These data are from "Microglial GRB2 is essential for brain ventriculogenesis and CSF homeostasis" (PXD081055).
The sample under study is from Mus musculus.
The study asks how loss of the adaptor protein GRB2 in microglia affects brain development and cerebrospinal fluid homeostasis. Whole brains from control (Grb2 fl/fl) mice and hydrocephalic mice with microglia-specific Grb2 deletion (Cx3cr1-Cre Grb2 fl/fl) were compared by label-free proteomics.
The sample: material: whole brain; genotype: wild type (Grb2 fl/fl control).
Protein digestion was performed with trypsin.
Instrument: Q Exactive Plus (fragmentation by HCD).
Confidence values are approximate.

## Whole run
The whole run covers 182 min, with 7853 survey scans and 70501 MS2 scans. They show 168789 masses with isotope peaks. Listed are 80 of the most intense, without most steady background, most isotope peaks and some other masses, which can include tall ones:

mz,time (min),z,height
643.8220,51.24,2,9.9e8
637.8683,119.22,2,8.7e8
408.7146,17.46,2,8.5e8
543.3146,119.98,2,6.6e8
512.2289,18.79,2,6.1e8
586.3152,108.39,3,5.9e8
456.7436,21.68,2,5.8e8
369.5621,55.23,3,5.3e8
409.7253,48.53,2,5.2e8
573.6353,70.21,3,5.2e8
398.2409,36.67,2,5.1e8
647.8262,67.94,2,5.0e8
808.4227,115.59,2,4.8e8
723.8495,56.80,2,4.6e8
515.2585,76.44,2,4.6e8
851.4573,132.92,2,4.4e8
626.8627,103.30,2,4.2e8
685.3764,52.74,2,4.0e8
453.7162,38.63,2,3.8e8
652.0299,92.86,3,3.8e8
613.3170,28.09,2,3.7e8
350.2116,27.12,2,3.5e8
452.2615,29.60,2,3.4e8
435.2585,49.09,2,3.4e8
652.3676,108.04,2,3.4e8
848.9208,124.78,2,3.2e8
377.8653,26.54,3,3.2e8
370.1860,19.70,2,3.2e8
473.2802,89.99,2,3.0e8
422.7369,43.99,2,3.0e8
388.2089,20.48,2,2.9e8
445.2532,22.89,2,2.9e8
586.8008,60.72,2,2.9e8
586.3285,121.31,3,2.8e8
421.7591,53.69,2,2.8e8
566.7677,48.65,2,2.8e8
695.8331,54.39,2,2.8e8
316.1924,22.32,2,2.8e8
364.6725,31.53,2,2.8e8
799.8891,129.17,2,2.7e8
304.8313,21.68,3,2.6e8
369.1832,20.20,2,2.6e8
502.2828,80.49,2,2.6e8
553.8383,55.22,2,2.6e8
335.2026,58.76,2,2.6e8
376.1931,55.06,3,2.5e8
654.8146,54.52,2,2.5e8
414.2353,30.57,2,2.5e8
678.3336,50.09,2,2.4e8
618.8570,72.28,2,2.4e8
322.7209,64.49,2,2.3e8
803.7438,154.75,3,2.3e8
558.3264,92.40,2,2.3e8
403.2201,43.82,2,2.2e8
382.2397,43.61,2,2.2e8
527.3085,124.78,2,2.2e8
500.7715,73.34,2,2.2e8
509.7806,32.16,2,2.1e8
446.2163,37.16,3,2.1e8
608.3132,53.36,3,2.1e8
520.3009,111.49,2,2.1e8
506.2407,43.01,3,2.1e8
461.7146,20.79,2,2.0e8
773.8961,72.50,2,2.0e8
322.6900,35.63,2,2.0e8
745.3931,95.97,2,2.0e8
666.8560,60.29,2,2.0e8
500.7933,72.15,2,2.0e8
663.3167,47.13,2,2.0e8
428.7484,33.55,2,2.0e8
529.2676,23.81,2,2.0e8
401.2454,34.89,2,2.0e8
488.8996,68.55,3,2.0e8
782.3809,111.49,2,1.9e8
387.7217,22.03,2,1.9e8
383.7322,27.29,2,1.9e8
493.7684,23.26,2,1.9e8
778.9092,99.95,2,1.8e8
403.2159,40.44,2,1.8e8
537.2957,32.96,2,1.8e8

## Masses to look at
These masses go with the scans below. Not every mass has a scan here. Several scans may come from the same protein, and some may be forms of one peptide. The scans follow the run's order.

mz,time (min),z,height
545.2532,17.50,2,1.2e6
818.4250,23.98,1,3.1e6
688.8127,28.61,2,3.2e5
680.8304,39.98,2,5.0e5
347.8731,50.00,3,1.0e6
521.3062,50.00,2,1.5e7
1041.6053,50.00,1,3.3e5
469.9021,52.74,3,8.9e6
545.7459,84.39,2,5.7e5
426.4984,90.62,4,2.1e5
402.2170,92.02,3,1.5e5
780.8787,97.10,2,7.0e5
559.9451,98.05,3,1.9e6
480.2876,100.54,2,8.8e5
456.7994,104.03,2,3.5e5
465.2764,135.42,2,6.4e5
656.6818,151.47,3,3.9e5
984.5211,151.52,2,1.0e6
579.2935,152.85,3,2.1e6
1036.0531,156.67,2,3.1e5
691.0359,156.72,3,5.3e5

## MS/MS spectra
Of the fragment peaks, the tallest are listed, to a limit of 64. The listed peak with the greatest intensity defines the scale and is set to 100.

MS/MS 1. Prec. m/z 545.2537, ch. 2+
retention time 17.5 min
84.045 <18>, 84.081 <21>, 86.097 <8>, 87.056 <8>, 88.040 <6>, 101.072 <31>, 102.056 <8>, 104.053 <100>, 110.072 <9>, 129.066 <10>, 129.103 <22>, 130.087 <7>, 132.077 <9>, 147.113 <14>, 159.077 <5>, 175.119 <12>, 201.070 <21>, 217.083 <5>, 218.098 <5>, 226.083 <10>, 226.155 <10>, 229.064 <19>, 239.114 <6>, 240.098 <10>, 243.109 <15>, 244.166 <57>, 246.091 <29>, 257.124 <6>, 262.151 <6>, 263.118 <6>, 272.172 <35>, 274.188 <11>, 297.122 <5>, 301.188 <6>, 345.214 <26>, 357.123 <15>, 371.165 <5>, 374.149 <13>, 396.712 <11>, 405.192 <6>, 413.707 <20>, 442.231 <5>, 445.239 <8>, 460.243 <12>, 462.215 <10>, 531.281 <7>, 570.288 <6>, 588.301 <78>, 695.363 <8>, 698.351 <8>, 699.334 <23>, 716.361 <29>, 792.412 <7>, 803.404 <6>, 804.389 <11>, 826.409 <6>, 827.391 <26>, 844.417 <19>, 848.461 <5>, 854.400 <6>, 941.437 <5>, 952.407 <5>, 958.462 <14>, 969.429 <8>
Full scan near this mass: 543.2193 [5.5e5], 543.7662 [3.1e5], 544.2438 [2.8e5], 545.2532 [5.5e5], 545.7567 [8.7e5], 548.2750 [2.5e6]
First choice: MNQQGADTPK
Confidence in the match: 99%
From: SEC14-like protein 2 (Sec14l2, Q99J08)
Assignments:
84.045	Q-NH3 immonium
84.081	K-NH3 immonium
87.056	N immonium
88.040	D immonium
101.072	Q immonium
104.053	M immonium
129.066	internal-GA
129.103	y(1)-H2O
130.087	y(1)-NH3
147.113	y(1)
217.083	internal-DT
218.098	a(2)
226.155	y(2)-H2O
229.064	b(2)-NH3
243.109	internal-NQ
244.166	y(2)
246.091	b(2)
257.124	internal-QQ
345.214	y(3)
357.123	b(3)-NH3
371.165	internal-NQQ
374.149	b(3)
413.707	y(8)-H2O^2
442.231	y(4)-H2O
460.243	y(4)
531.281	y(5)
570.288	y(6)-H2O
588.301	y(6)
698.351	y(7)-H2O
699.334	y(7)-NH3
716.361	y(7)
826.409	y(8)-H2O
827.391	y(8)-NH3
844.417	y(8)
941.437	y(9)-NH3
958.462	y(9)

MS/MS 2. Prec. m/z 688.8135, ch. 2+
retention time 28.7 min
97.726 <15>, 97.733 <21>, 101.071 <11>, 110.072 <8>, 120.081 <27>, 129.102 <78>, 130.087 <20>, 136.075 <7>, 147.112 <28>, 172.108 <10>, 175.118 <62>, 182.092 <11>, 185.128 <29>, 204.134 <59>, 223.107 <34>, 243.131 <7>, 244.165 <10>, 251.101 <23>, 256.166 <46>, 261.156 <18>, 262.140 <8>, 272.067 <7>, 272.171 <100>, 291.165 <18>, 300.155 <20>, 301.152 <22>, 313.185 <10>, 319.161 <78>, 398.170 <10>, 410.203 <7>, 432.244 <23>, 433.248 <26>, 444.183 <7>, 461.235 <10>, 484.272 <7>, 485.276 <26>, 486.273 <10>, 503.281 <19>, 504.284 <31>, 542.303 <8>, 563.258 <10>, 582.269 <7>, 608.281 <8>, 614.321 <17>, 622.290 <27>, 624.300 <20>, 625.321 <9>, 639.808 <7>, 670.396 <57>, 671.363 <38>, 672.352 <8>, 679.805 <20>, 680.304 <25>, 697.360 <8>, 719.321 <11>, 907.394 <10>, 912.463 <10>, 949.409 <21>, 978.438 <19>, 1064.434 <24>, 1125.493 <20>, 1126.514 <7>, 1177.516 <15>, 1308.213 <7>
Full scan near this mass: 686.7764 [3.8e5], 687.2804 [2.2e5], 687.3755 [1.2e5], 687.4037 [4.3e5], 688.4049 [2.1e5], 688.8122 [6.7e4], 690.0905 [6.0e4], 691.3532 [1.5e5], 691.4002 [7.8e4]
First choice: QALDTEEEGAADK
Confidence in the match: 99%
From: Reticulophagy regulator 2 (Retreg2, Q6NS82)
Assignments:
101.071	a(1)
129.102	y(1)-H2O
130.087	y(1)-NH3
147.112	y(1)
172.108	a(2)
182.092	b(2)-H2O
262.140	y(2)
313.185	b(3)
410.203	b(4)-H2O
461.235	y(5)
679.805	prec-H2O^2
680.304	prec-NH3^2
719.321	y(7)
949.409	y(9)
1064.434	y(10)
1177.516	y(11)

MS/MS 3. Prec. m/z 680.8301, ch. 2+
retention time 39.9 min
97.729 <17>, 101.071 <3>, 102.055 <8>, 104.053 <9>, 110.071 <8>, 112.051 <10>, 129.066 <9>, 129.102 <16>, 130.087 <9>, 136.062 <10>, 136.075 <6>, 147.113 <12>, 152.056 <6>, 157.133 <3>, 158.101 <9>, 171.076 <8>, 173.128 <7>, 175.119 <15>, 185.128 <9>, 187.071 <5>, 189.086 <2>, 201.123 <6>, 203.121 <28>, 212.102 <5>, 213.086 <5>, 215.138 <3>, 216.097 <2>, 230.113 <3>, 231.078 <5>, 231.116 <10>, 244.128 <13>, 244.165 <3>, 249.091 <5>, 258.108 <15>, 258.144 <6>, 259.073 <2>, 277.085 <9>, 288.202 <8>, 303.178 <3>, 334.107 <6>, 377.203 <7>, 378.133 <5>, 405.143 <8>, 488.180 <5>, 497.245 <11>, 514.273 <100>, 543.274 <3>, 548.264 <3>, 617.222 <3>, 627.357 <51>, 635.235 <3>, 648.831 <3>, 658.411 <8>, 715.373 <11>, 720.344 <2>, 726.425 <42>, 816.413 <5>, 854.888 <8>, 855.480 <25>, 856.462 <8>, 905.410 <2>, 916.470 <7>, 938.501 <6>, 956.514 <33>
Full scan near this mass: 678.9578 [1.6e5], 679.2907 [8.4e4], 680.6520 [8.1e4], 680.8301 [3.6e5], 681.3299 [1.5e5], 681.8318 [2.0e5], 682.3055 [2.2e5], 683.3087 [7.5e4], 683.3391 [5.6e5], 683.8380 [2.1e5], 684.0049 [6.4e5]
First choice: AGEM[Oxidation]TEVLPNQR
Confidence in the match: 99%
From: SEC14-like protein 2 (Sec14l2, Q99J08)
Assignments:
101.071	a(2)
102.055	E immonium
104.053	M immonium
129.066	b(2)
175.119	y(1)
187.071	internal-GE
212.102	internal-PN
230.113	a(3)
231.078	internal-M[Oxidation]T-H2O
249.091	internal-M[Oxidation]T
258.108	b(3)
259.073	internal-EM[Oxidation]-H2O
277.085	internal-EM[Oxidation]
303.178	y(2)
334.107	internal-GEM[Oxidation]
378.133	internal-EM[Oxidation]T
405.143	b(4)
488.180	b(5)-H2O
497.245	y(4)-NH3
514.273	y(4)
543.274	y(9)-H2O^2
617.222	b(6)-H2O
627.357	y(5)
635.235	b(6)
648.831	prec-CH4SO^2
726.425	y(6)
938.501	y(8)-H2O
956.514	y(8)

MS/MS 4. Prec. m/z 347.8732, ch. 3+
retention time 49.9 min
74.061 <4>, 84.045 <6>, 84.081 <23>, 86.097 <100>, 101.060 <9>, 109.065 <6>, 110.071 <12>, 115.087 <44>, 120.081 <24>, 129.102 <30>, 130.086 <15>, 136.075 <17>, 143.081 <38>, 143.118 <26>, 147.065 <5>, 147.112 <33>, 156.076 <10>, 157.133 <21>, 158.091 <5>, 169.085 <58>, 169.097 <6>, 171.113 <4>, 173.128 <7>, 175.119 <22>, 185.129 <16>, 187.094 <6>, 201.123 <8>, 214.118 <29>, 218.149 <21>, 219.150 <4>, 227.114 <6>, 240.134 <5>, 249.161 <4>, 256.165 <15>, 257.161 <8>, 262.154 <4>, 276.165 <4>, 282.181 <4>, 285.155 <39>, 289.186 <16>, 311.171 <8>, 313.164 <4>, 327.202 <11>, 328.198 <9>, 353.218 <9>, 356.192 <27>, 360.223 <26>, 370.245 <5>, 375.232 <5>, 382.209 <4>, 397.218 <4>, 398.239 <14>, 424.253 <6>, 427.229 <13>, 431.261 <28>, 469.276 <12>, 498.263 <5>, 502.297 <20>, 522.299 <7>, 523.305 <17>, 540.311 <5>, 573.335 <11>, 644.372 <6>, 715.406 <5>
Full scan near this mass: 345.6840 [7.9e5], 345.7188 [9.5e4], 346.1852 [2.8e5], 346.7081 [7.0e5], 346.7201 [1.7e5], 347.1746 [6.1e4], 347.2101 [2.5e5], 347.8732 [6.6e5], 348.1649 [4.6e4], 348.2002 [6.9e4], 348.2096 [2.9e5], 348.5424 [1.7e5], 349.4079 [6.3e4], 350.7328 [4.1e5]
First choice: AAIAAAAAAAAAK
Confidence in the match: 99%
From: Large ribosomal subunit protein eL14 (Rpl14, Q9CR57)
Assignments:
74.061	y(1)^2
84.081	K-NH3 immonium
86.097	L/I immonium
115.087	a(2)
129.102	y(1)-H2O
130.086	y(1)-NH3
143.081	b(2)
147.112	y(1)
157.133	internal-AI-CO
185.129	internal-AI
201.123	y(2)-NH3
214.118	internal-AAA
218.149	y(2)
256.165	b(3)
285.155	internal-AAAA
289.186	y(3)
327.202	b(4)
360.223	y(4)
370.245	a(5)
398.239	b(5)
431.261	y(5)
469.276	b(6)
502.297	y(6)
522.299	b(7)-H2O
540.311	b(7)
573.335	y(7)
644.372	y(8)
715.406	y(9)

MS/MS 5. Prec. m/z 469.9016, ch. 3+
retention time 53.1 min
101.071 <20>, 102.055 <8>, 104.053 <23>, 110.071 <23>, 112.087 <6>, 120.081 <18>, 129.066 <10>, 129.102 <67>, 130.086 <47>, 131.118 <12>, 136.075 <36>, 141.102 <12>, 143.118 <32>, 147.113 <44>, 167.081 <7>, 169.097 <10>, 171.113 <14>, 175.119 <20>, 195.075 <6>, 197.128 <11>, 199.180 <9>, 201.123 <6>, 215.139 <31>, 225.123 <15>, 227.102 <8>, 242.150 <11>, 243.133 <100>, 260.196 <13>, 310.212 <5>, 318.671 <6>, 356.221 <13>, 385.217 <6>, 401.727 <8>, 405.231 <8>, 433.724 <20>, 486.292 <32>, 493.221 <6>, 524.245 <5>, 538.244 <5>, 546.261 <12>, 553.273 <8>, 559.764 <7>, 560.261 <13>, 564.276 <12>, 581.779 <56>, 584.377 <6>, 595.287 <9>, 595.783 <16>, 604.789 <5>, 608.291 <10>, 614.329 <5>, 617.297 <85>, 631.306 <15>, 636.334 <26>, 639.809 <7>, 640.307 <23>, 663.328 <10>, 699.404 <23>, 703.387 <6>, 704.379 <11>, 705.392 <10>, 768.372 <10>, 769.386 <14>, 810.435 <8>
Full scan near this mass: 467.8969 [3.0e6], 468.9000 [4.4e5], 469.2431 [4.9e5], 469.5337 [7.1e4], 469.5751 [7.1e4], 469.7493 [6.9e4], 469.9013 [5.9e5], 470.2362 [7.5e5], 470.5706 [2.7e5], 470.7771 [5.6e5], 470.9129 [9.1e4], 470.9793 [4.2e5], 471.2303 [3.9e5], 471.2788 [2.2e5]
First choice: no reliable match

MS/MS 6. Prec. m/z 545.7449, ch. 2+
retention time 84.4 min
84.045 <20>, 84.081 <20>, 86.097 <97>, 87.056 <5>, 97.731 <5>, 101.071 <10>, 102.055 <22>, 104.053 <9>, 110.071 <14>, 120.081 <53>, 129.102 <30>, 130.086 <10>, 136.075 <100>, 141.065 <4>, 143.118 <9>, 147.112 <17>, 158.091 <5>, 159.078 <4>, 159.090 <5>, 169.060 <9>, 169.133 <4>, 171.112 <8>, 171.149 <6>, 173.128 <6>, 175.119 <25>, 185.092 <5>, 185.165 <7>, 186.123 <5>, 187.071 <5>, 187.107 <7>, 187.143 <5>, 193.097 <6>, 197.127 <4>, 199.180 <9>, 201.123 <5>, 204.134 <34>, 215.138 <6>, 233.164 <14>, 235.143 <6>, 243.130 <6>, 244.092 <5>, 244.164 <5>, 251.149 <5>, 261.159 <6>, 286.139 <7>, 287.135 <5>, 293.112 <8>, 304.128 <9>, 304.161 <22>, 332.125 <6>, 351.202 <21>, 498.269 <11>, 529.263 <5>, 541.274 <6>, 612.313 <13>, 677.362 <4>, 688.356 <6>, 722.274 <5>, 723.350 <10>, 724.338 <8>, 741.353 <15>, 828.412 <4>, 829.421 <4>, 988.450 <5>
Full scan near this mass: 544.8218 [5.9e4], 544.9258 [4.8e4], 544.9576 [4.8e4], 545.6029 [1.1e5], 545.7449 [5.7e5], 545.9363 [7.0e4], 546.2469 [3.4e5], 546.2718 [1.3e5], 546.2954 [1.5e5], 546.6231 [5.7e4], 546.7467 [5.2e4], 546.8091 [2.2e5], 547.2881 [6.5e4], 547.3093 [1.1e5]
First choice: EGYENFFGK
Confidence in the match: 99%
From: Cytosolic 5'-nucleotidase 3A (Nt5c3a, Q9D020)
Assignments:
84.045	E-H2O immonium
84.081	K-NH3 immonium
87.056	N immonium
102.055	a(1)
120.081	F immonium
129.102	y(1)-H2O
130.086	y(1)-NH3
136.075	Y immonium
147.112	y(1)
159.078	a(2)
169.060	b(2)-H2O
186.123	y(2)-H2O
187.071	b(2)
187.107	y(2)-NH3
204.134	y(2)
244.092	internal-EN
293.112	internal-YE
332.125	b(3)-H2O
351.202	y(3)
498.269	y(4)
612.313	y(5)
722.274	b(6)-H2O
723.350	y(6)-H2O
741.353	y(6)

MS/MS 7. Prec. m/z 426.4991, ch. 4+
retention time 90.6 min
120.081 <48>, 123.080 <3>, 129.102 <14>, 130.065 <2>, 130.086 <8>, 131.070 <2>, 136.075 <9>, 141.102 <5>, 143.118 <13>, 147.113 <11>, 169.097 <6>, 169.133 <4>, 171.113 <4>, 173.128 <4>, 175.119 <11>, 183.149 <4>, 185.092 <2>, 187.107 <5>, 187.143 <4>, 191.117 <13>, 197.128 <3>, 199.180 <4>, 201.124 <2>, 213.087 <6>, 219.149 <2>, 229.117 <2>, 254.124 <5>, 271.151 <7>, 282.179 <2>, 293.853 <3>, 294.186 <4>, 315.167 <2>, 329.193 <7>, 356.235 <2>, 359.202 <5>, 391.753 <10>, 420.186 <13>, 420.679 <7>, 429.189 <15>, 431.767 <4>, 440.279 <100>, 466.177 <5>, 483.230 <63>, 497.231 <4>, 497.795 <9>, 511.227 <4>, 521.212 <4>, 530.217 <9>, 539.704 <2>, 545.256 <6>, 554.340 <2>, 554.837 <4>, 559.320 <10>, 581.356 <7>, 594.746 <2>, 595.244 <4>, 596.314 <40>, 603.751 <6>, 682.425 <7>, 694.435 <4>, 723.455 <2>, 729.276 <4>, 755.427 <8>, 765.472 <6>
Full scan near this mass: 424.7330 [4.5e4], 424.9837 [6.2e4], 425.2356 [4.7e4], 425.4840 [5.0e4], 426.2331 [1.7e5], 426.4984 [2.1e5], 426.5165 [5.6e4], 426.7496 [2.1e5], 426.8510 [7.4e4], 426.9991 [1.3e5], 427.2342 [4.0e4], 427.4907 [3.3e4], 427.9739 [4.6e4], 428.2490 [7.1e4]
First choice: NRPDIIDPAILRPGR
Confidence in the match: 80%
Runners-up: NRPDILDPALLRPGR, probability 15%
Leucine and isoleucine cannot be told apart here.
From: Transitional endoplasmic reticulum ATPase (Vcp, Q01853) (or a close relative)
Assignments for the first candidate:
141.102	internal-PA-CO
169.097	internal-PA
175.119	y(1)
185.092	internal-PD-CO
201.124	internal-DI-CO
213.087	internal-PD
229.117	internal-DI
254.124	b(2)-NH3
271.151	b(2)
282.179	internal-PAI
293.853	y(8)^3
329.193	y(3)
356.235	y(6)^2
391.753	y(7)^2
431.767	y(8)-NH3^2
440.279	y(8)^2
483.230	b(4)
497.795	y(9)^2
554.340	y(10)^2
581.356	y(5)-NH3
596.314	b(5)
694.435	y(6)-NH3
765.472	y(7)-NH3

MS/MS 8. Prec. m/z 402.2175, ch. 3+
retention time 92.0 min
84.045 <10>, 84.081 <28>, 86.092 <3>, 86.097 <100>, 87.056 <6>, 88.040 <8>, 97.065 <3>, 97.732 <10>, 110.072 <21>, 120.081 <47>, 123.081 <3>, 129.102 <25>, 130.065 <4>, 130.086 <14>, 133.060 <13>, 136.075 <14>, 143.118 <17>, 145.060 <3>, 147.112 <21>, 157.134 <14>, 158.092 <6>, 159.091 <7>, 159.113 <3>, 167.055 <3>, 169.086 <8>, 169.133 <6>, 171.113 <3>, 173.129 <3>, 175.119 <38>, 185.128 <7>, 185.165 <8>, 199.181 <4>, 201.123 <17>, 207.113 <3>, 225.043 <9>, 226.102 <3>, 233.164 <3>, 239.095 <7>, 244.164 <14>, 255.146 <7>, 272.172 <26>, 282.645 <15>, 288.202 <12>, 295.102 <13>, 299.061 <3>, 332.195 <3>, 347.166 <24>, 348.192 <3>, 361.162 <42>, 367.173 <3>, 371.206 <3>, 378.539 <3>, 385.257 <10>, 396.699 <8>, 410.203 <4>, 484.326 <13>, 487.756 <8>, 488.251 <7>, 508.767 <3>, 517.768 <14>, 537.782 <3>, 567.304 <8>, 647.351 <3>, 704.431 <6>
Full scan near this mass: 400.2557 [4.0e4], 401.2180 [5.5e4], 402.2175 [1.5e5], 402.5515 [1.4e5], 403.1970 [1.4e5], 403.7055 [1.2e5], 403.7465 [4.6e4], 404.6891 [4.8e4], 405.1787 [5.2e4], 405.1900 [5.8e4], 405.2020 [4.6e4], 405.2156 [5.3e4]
First choice: AVAQALEVIPR plus a calcium ion in place of two protons (+37.947 Da), site not determined
Confidence in the match: 90%
From: T-complex protein 1 subunit gamma (Cct3, P80318)
Assignments:
84.045	Q-NH3 immonium
86.097	L/I immonium
143.118	a(2)
158.092	y(1)-NH3
171.113	b(2)
175.119	y(1)
255.146	y(2)-NH3
272.172	y(2)
378.539	y(10)^3
385.257	y(3)
484.326	y(4)
508.767	y(9)-H2O^2
517.768	y(9)^2
567.304	y(10)^2

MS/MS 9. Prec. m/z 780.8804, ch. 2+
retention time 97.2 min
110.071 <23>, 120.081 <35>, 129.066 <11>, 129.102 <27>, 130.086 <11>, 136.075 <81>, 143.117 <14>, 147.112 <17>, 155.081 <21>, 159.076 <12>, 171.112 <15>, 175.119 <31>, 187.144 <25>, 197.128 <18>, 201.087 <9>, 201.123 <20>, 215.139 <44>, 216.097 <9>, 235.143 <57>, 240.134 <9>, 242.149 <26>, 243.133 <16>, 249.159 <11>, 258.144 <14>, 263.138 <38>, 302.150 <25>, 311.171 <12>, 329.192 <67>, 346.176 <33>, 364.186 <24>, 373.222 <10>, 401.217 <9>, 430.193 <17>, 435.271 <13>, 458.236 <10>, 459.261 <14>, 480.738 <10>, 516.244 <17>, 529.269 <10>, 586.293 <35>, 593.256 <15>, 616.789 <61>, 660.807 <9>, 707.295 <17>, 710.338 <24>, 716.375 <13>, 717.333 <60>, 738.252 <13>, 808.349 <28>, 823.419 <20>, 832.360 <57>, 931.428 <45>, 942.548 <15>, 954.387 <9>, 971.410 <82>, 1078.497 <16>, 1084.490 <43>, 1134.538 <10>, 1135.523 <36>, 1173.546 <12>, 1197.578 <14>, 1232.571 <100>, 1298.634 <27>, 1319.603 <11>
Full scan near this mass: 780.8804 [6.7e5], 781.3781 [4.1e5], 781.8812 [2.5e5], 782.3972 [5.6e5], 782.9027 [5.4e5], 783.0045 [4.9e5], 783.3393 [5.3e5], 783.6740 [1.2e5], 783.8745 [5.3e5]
First choice: AGLSPGFVDMGAEPGR
Confidence in the match: 99%
From: Lysophospholipid acyltransferase LPCAT4 (Lpcat4, Q6NVG1)
Assignments:
120.081	F immonium
129.066	b(2)
175.119	y(1)
240.134	internal-GLS-H2O
242.149	b(3)
258.144	internal-GLS
302.150	internal-PGF
311.171	b(4)-H2O
329.192	y(3)
401.217	internal-PGFV
458.236	y(4)
516.244	internal-PGFVD
529.269	y(5)
586.293	y(6)
616.789	y(12)^2
717.333	y(7)
832.360	y(8)
931.428	y(9)
1078.497	y(10)
1135.523	y(11)
1319.603	y(13)

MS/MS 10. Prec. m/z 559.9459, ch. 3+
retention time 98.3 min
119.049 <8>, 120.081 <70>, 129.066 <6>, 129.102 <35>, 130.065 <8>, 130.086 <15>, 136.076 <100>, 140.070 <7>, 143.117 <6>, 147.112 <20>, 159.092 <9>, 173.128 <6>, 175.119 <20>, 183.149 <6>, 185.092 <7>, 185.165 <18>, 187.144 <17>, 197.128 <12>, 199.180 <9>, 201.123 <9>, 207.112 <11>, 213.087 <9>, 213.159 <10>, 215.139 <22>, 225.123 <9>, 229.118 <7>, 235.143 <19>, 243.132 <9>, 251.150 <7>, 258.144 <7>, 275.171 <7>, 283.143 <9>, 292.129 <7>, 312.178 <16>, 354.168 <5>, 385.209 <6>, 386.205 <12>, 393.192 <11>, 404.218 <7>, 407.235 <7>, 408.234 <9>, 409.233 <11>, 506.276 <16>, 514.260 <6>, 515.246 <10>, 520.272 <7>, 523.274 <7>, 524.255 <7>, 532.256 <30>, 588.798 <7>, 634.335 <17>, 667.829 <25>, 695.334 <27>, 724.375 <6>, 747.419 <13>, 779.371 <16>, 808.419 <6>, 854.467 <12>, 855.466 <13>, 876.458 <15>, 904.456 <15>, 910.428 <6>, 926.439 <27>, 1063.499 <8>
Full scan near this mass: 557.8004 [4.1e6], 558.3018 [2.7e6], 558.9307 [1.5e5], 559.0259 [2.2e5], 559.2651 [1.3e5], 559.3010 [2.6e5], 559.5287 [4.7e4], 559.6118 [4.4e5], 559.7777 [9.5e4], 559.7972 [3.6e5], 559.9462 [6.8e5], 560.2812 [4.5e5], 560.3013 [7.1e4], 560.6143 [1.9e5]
First choice: ETISALHFC[Carbamidomethyl]ETLTR
Confidence in the match: 98%
From: Syntaxin-binding protein 5 (Stxbp5, Q8K400)
Assignments:
120.081	F immonium
175.119	y(1)
213.087	b(2)-H2O
532.256	y(8)^2
588.798	y(9)^2
667.829	y(11)^2
724.375	y(12)^2
779.371	y(6)
926.439	y(7)
1063.499	y(8)

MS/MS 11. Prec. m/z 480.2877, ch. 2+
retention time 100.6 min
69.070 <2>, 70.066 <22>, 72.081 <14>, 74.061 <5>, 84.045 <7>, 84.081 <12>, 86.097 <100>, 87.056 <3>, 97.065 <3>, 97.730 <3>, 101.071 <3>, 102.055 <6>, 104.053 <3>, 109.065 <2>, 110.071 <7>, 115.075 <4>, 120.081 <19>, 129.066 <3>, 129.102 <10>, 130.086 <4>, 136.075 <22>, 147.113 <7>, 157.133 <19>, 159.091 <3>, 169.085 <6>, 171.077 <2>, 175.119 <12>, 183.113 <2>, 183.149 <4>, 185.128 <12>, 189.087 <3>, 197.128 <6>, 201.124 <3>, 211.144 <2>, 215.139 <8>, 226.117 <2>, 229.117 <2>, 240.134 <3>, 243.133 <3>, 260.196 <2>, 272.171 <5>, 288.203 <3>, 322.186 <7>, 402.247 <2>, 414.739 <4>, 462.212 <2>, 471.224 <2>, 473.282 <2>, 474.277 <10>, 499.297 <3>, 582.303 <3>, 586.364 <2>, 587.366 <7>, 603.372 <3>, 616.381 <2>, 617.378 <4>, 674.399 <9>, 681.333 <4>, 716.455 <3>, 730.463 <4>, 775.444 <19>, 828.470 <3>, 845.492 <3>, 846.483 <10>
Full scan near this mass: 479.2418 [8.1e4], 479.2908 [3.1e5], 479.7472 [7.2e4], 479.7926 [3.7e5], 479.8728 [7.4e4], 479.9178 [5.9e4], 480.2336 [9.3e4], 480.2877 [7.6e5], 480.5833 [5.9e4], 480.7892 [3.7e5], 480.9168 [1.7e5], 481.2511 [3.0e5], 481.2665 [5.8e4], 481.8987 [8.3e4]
First choice: LATSLWLR
Confidence in the match: 99%
From: Reticulophagy regulator 2 (Retreg2, Q6NS82)
Assignments:
74.061	T immonium
86.097	L/I immonium
157.133	a(2)
159.091	W immonium
171.077	internal-TS-H2O
175.119	y(1)
183.113	internal-SL-H2O
185.128	b(2)
189.087	internal-TS
201.124	internal-SL
288.203	y(2)
414.739	y(7)-H2O^2
474.277	y(3)
587.366	y(4)
674.399	y(5)
775.444	y(6)
828.470	y(7)-H2O
846.483	y(7)

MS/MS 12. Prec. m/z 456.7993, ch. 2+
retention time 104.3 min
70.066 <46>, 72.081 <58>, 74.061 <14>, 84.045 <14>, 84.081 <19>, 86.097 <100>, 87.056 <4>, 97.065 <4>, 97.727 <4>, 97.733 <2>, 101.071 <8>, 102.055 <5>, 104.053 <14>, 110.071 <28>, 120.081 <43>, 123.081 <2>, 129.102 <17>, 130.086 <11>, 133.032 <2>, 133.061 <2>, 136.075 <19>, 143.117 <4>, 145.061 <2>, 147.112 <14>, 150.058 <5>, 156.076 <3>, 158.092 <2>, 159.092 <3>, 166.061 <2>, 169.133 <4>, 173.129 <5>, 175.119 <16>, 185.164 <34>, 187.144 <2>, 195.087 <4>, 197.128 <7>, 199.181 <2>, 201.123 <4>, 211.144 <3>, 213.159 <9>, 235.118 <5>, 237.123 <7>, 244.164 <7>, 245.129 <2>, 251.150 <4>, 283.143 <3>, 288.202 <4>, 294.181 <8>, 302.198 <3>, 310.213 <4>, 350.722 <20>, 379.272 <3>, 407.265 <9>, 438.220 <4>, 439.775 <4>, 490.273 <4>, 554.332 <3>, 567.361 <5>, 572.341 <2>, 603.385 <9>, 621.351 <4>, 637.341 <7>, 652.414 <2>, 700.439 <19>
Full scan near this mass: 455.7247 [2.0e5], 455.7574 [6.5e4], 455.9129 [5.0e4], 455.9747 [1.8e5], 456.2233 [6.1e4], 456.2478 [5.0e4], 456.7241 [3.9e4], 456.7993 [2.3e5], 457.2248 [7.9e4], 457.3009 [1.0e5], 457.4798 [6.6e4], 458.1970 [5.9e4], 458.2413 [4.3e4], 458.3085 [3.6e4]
First choice: VLPPVIFK
Confidence in the match: 98%
From: Small ribosomal subunit protein mS22 (Mrps22, Q9CXW2)
Assignments:
70.066	P immonium
72.081	V immonium
84.081	K-NH3 immonium
86.097	L/I immonium
120.081	F immonium
129.102	y(1)-H2O
130.086	y(1)-NH3
147.112	y(1)
169.133	internal-PV-CO
185.164	a(2)
197.128	internal-PV
211.144	internal-LP
213.159	b(2)
294.181	y(2)
302.198	y(5)^2
310.213	b(3)
350.722	y(6)^2
379.272	a(4)
407.265	b(4)
554.332	internal-PPVIF
603.385	y(5)
700.439	y(6)

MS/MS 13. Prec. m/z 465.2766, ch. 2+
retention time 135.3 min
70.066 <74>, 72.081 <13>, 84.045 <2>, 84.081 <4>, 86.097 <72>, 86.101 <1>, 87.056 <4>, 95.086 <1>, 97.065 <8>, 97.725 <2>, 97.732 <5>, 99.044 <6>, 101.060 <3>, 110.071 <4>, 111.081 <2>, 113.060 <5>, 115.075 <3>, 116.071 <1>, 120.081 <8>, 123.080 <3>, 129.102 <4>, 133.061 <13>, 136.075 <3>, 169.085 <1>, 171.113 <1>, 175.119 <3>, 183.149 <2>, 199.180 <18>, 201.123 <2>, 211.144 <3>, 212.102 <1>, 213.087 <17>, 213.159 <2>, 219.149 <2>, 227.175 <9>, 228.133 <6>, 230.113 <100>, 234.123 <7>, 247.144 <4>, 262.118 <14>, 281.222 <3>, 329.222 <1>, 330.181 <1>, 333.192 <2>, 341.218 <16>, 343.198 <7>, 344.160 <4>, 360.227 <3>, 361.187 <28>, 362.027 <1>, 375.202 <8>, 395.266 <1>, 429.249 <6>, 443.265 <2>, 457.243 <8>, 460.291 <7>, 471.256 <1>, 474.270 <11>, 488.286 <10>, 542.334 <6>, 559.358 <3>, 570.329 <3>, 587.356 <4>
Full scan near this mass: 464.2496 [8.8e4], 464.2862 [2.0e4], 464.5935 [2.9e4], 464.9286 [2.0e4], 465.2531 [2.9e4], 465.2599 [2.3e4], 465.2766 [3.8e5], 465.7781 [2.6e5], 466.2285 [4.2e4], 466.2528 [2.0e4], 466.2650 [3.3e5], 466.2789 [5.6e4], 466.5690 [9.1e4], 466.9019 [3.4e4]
First choice: TQLLGQ[Deamidated]LR
Confidence in the match: 85%
From: 3'-5' RNA helicase YTHDC2 (Ythdc2, B2RR83)
Assignments:
84.045	Q-NH3 immonium
86.097	L/I immonium
175.119	y(1)
212.102	b(2)-H2O
213.087	b(2)-NH3
230.113	b(2)
343.198	b(3)
457.243	y(4)-NH3
474.270	y(4)
570.329	y(5)-NH3
587.356	y(5)

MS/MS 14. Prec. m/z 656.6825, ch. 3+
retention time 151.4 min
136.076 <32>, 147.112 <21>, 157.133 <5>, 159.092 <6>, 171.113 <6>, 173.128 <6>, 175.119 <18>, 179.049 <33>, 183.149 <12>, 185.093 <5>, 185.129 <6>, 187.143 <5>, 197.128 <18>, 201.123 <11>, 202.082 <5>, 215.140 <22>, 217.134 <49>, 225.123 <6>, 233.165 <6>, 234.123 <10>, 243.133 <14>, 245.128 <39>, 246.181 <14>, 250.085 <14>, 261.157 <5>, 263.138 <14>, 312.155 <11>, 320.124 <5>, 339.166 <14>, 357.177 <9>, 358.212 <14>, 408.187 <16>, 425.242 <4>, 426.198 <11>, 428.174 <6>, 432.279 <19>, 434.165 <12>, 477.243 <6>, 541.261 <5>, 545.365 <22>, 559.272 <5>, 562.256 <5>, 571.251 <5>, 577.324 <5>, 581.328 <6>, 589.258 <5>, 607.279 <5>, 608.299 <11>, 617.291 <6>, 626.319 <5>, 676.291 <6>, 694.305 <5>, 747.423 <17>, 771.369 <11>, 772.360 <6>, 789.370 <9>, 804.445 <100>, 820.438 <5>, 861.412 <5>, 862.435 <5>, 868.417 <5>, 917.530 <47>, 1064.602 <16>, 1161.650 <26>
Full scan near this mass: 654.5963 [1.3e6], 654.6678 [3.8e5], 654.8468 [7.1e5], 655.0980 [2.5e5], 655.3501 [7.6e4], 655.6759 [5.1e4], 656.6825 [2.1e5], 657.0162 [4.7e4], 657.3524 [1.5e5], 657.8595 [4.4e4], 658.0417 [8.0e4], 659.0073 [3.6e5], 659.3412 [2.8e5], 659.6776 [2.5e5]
First choice: ELNSYSIPFLGSDISVVK
Confidence in the match: 99%
From: Saccharopine dehydrogenase-like oxidoreductase (Sccpdh, Q8R127)
Assignments:
136.076	Y immonium
147.112	y(1)
171.113	internal-LG
173.128	y(3)^2
201.123	internal-SI
202.082	internal-NS
215.140	a(2)
217.134	internal-PF-CO
225.123	b(2)-H2O
233.165	internal-FL-CO
243.133	b(2)
245.128	internal-PF
246.181	y(2)
261.157	internal-FL
339.166	b(3)-H2O
357.177	b(3)
358.212	internal-IPF
426.198	b(4)-H2O
432.279	y(4)
545.365	y(5)
581.328	y(11)^2
589.258	b(5)-H2O
617.291	internal-PFLGSD
676.291	b(6)-H2O
694.305	b(6)
747.423	y(7)
789.370	b(7)-H2O
804.445	y(8)
917.530	y(9)
1064.602	y(10)
1161.650	y(11)

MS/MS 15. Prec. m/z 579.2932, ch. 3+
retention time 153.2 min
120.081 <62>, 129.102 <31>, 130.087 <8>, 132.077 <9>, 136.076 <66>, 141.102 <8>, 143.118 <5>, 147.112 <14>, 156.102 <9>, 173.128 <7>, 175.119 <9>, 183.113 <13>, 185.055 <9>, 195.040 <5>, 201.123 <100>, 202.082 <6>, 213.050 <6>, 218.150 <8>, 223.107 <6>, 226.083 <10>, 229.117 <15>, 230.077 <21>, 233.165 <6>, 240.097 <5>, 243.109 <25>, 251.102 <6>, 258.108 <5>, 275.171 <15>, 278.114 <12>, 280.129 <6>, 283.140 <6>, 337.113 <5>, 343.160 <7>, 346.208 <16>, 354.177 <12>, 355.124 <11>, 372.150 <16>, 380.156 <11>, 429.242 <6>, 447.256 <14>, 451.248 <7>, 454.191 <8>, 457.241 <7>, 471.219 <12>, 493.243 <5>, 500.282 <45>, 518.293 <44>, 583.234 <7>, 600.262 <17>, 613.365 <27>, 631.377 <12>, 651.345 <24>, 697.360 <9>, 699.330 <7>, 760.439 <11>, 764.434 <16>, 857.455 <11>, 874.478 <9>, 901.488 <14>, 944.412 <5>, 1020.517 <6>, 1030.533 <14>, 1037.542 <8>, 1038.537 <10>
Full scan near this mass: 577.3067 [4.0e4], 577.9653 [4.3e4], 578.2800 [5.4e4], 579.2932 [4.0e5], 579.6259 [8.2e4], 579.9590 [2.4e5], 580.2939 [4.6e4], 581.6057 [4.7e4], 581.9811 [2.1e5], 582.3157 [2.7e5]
First choice: DNLSYIEHIFEISR
Confidence in the match: 99%
From: Astrocytic phosphoprotein PEA-15 (Pea15, Q62048)
Assignments:
120.081	F immonium
136.076	Y immonium
175.119	y(1)
202.082	a(2)
213.050	b(2)-NH3
230.077	b(2)
343.160	b(3)
451.248	y(7)^2
651.345	y(5)
697.360	y(11)^2
764.434	y(6)
901.488	y(7)
1030.533	y(8)

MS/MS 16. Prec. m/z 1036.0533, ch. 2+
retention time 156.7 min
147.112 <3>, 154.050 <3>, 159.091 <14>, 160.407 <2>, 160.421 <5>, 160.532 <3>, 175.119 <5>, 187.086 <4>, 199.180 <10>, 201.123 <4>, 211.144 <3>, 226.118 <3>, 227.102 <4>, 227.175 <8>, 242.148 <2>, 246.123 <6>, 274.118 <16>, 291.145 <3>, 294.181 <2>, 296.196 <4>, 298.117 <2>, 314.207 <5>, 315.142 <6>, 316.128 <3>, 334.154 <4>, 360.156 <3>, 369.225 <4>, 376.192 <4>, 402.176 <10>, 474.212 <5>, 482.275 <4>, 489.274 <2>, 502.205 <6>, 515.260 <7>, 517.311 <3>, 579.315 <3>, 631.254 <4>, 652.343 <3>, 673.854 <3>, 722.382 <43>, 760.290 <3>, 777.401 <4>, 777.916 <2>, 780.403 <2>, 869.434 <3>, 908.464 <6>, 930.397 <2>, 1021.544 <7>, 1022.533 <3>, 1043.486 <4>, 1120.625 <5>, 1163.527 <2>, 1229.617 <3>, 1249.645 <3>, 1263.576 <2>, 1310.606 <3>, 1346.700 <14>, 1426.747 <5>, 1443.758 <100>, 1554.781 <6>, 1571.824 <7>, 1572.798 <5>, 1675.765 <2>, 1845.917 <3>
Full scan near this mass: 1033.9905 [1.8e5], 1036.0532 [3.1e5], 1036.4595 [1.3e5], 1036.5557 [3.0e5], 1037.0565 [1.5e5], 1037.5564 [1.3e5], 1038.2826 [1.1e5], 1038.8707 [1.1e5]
First choice: IISWQPPEVIQQYLSGGR
Confidence in the match: 99%
From: SEC14-like protein 2 (Sec14l2, Q99J08)
Assignments:
159.091	W immonium
175.119	y(1)
199.180	a(2)
201.123	internal-IS
226.118	internal-QP
227.102	internal-PE
227.175	b(2)
242.148	internal-IQ
246.123	internal-SW-CO
274.118	internal-SW
296.196	b(3)-H2O
314.207	b(3)
315.142	internal-WQ
376.192	y(4)
402.176	internal-SWQ
482.275	b(4)-H2O
489.274	y(5)
515.260	internal-ISWQ
652.343	y(6)
673.854	y(12)^2
722.382	y(13)^2
777.401	y(14)-H2O^2
780.403	y(7)
908.464	y(8)
1021.544	y(9)
1120.625	y(10)
1249.645	y(11)
1346.700	y(12)
1426.747	y(13)-NH3
1443.758	y(13)
1554.781	y(14)-NH3
1571.824	y(14)

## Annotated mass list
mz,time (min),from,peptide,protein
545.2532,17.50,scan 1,MNQQGADTPK,Sec14l2
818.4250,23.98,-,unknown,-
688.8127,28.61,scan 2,QALDTEEEGAADK,Retreg2
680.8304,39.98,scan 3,AGEM[Oxidation]TEVLPNQR,Sec14l2
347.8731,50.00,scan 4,AAIAAAAAAAAAK,Rpl14
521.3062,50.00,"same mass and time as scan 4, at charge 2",AAIAAAAAAAAAK,Rpl14
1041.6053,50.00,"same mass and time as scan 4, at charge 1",AAIAAAAAAAAAK,Rpl14
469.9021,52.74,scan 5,unknown,-
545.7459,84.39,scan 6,EGYENFFGK,Nt5c3a
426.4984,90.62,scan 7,NRPDIIDPAILRPGR (I or L uncertain),Vcp (or a close relative)
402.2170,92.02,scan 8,"AVAQALEVIPR, carrying a calcium ion in place of two protons (+37.947 Da) at an undetermined site",Cct3
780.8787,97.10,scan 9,AGLSPGFVDMGAEPGR,Lpcat4
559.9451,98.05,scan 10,ETISALHFC[Carbamidomethyl]ETLTR,Stxbp5
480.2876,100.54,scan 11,LATSLWLR,Retreg2
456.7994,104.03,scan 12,VLPPVIFK,Mrps22
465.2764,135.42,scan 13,TQLLGQ[Deamidated]LR,Ythdc2
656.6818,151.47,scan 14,ELNSYSIPFLGSDISVVK,Sccpdh
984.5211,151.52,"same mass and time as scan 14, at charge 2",ELNSYSIPFLGSDISVVK,Sccpdh
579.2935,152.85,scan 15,DNLSYIEHIFEISR,Pea15
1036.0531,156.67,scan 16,IISWQPPEVIQQYLSGGR,Sec14l2
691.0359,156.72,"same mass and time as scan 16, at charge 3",IISWQPPEVIQQYLSGGR,Sec14l2

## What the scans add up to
- Scans 1, 3 and 16: 3 peptides of SEC14-like protein 2 (Sec14l2, Q99J08). These scans cover residues 71-88, 330-341 and 394-403 of its 403 residues.
- Scans 2 and 11: 2 peptides of Reticulophagy regulator 2 (Retreg2, Q6NS82). These scans cover residues 47-54 and 376-388 of its 541 residues.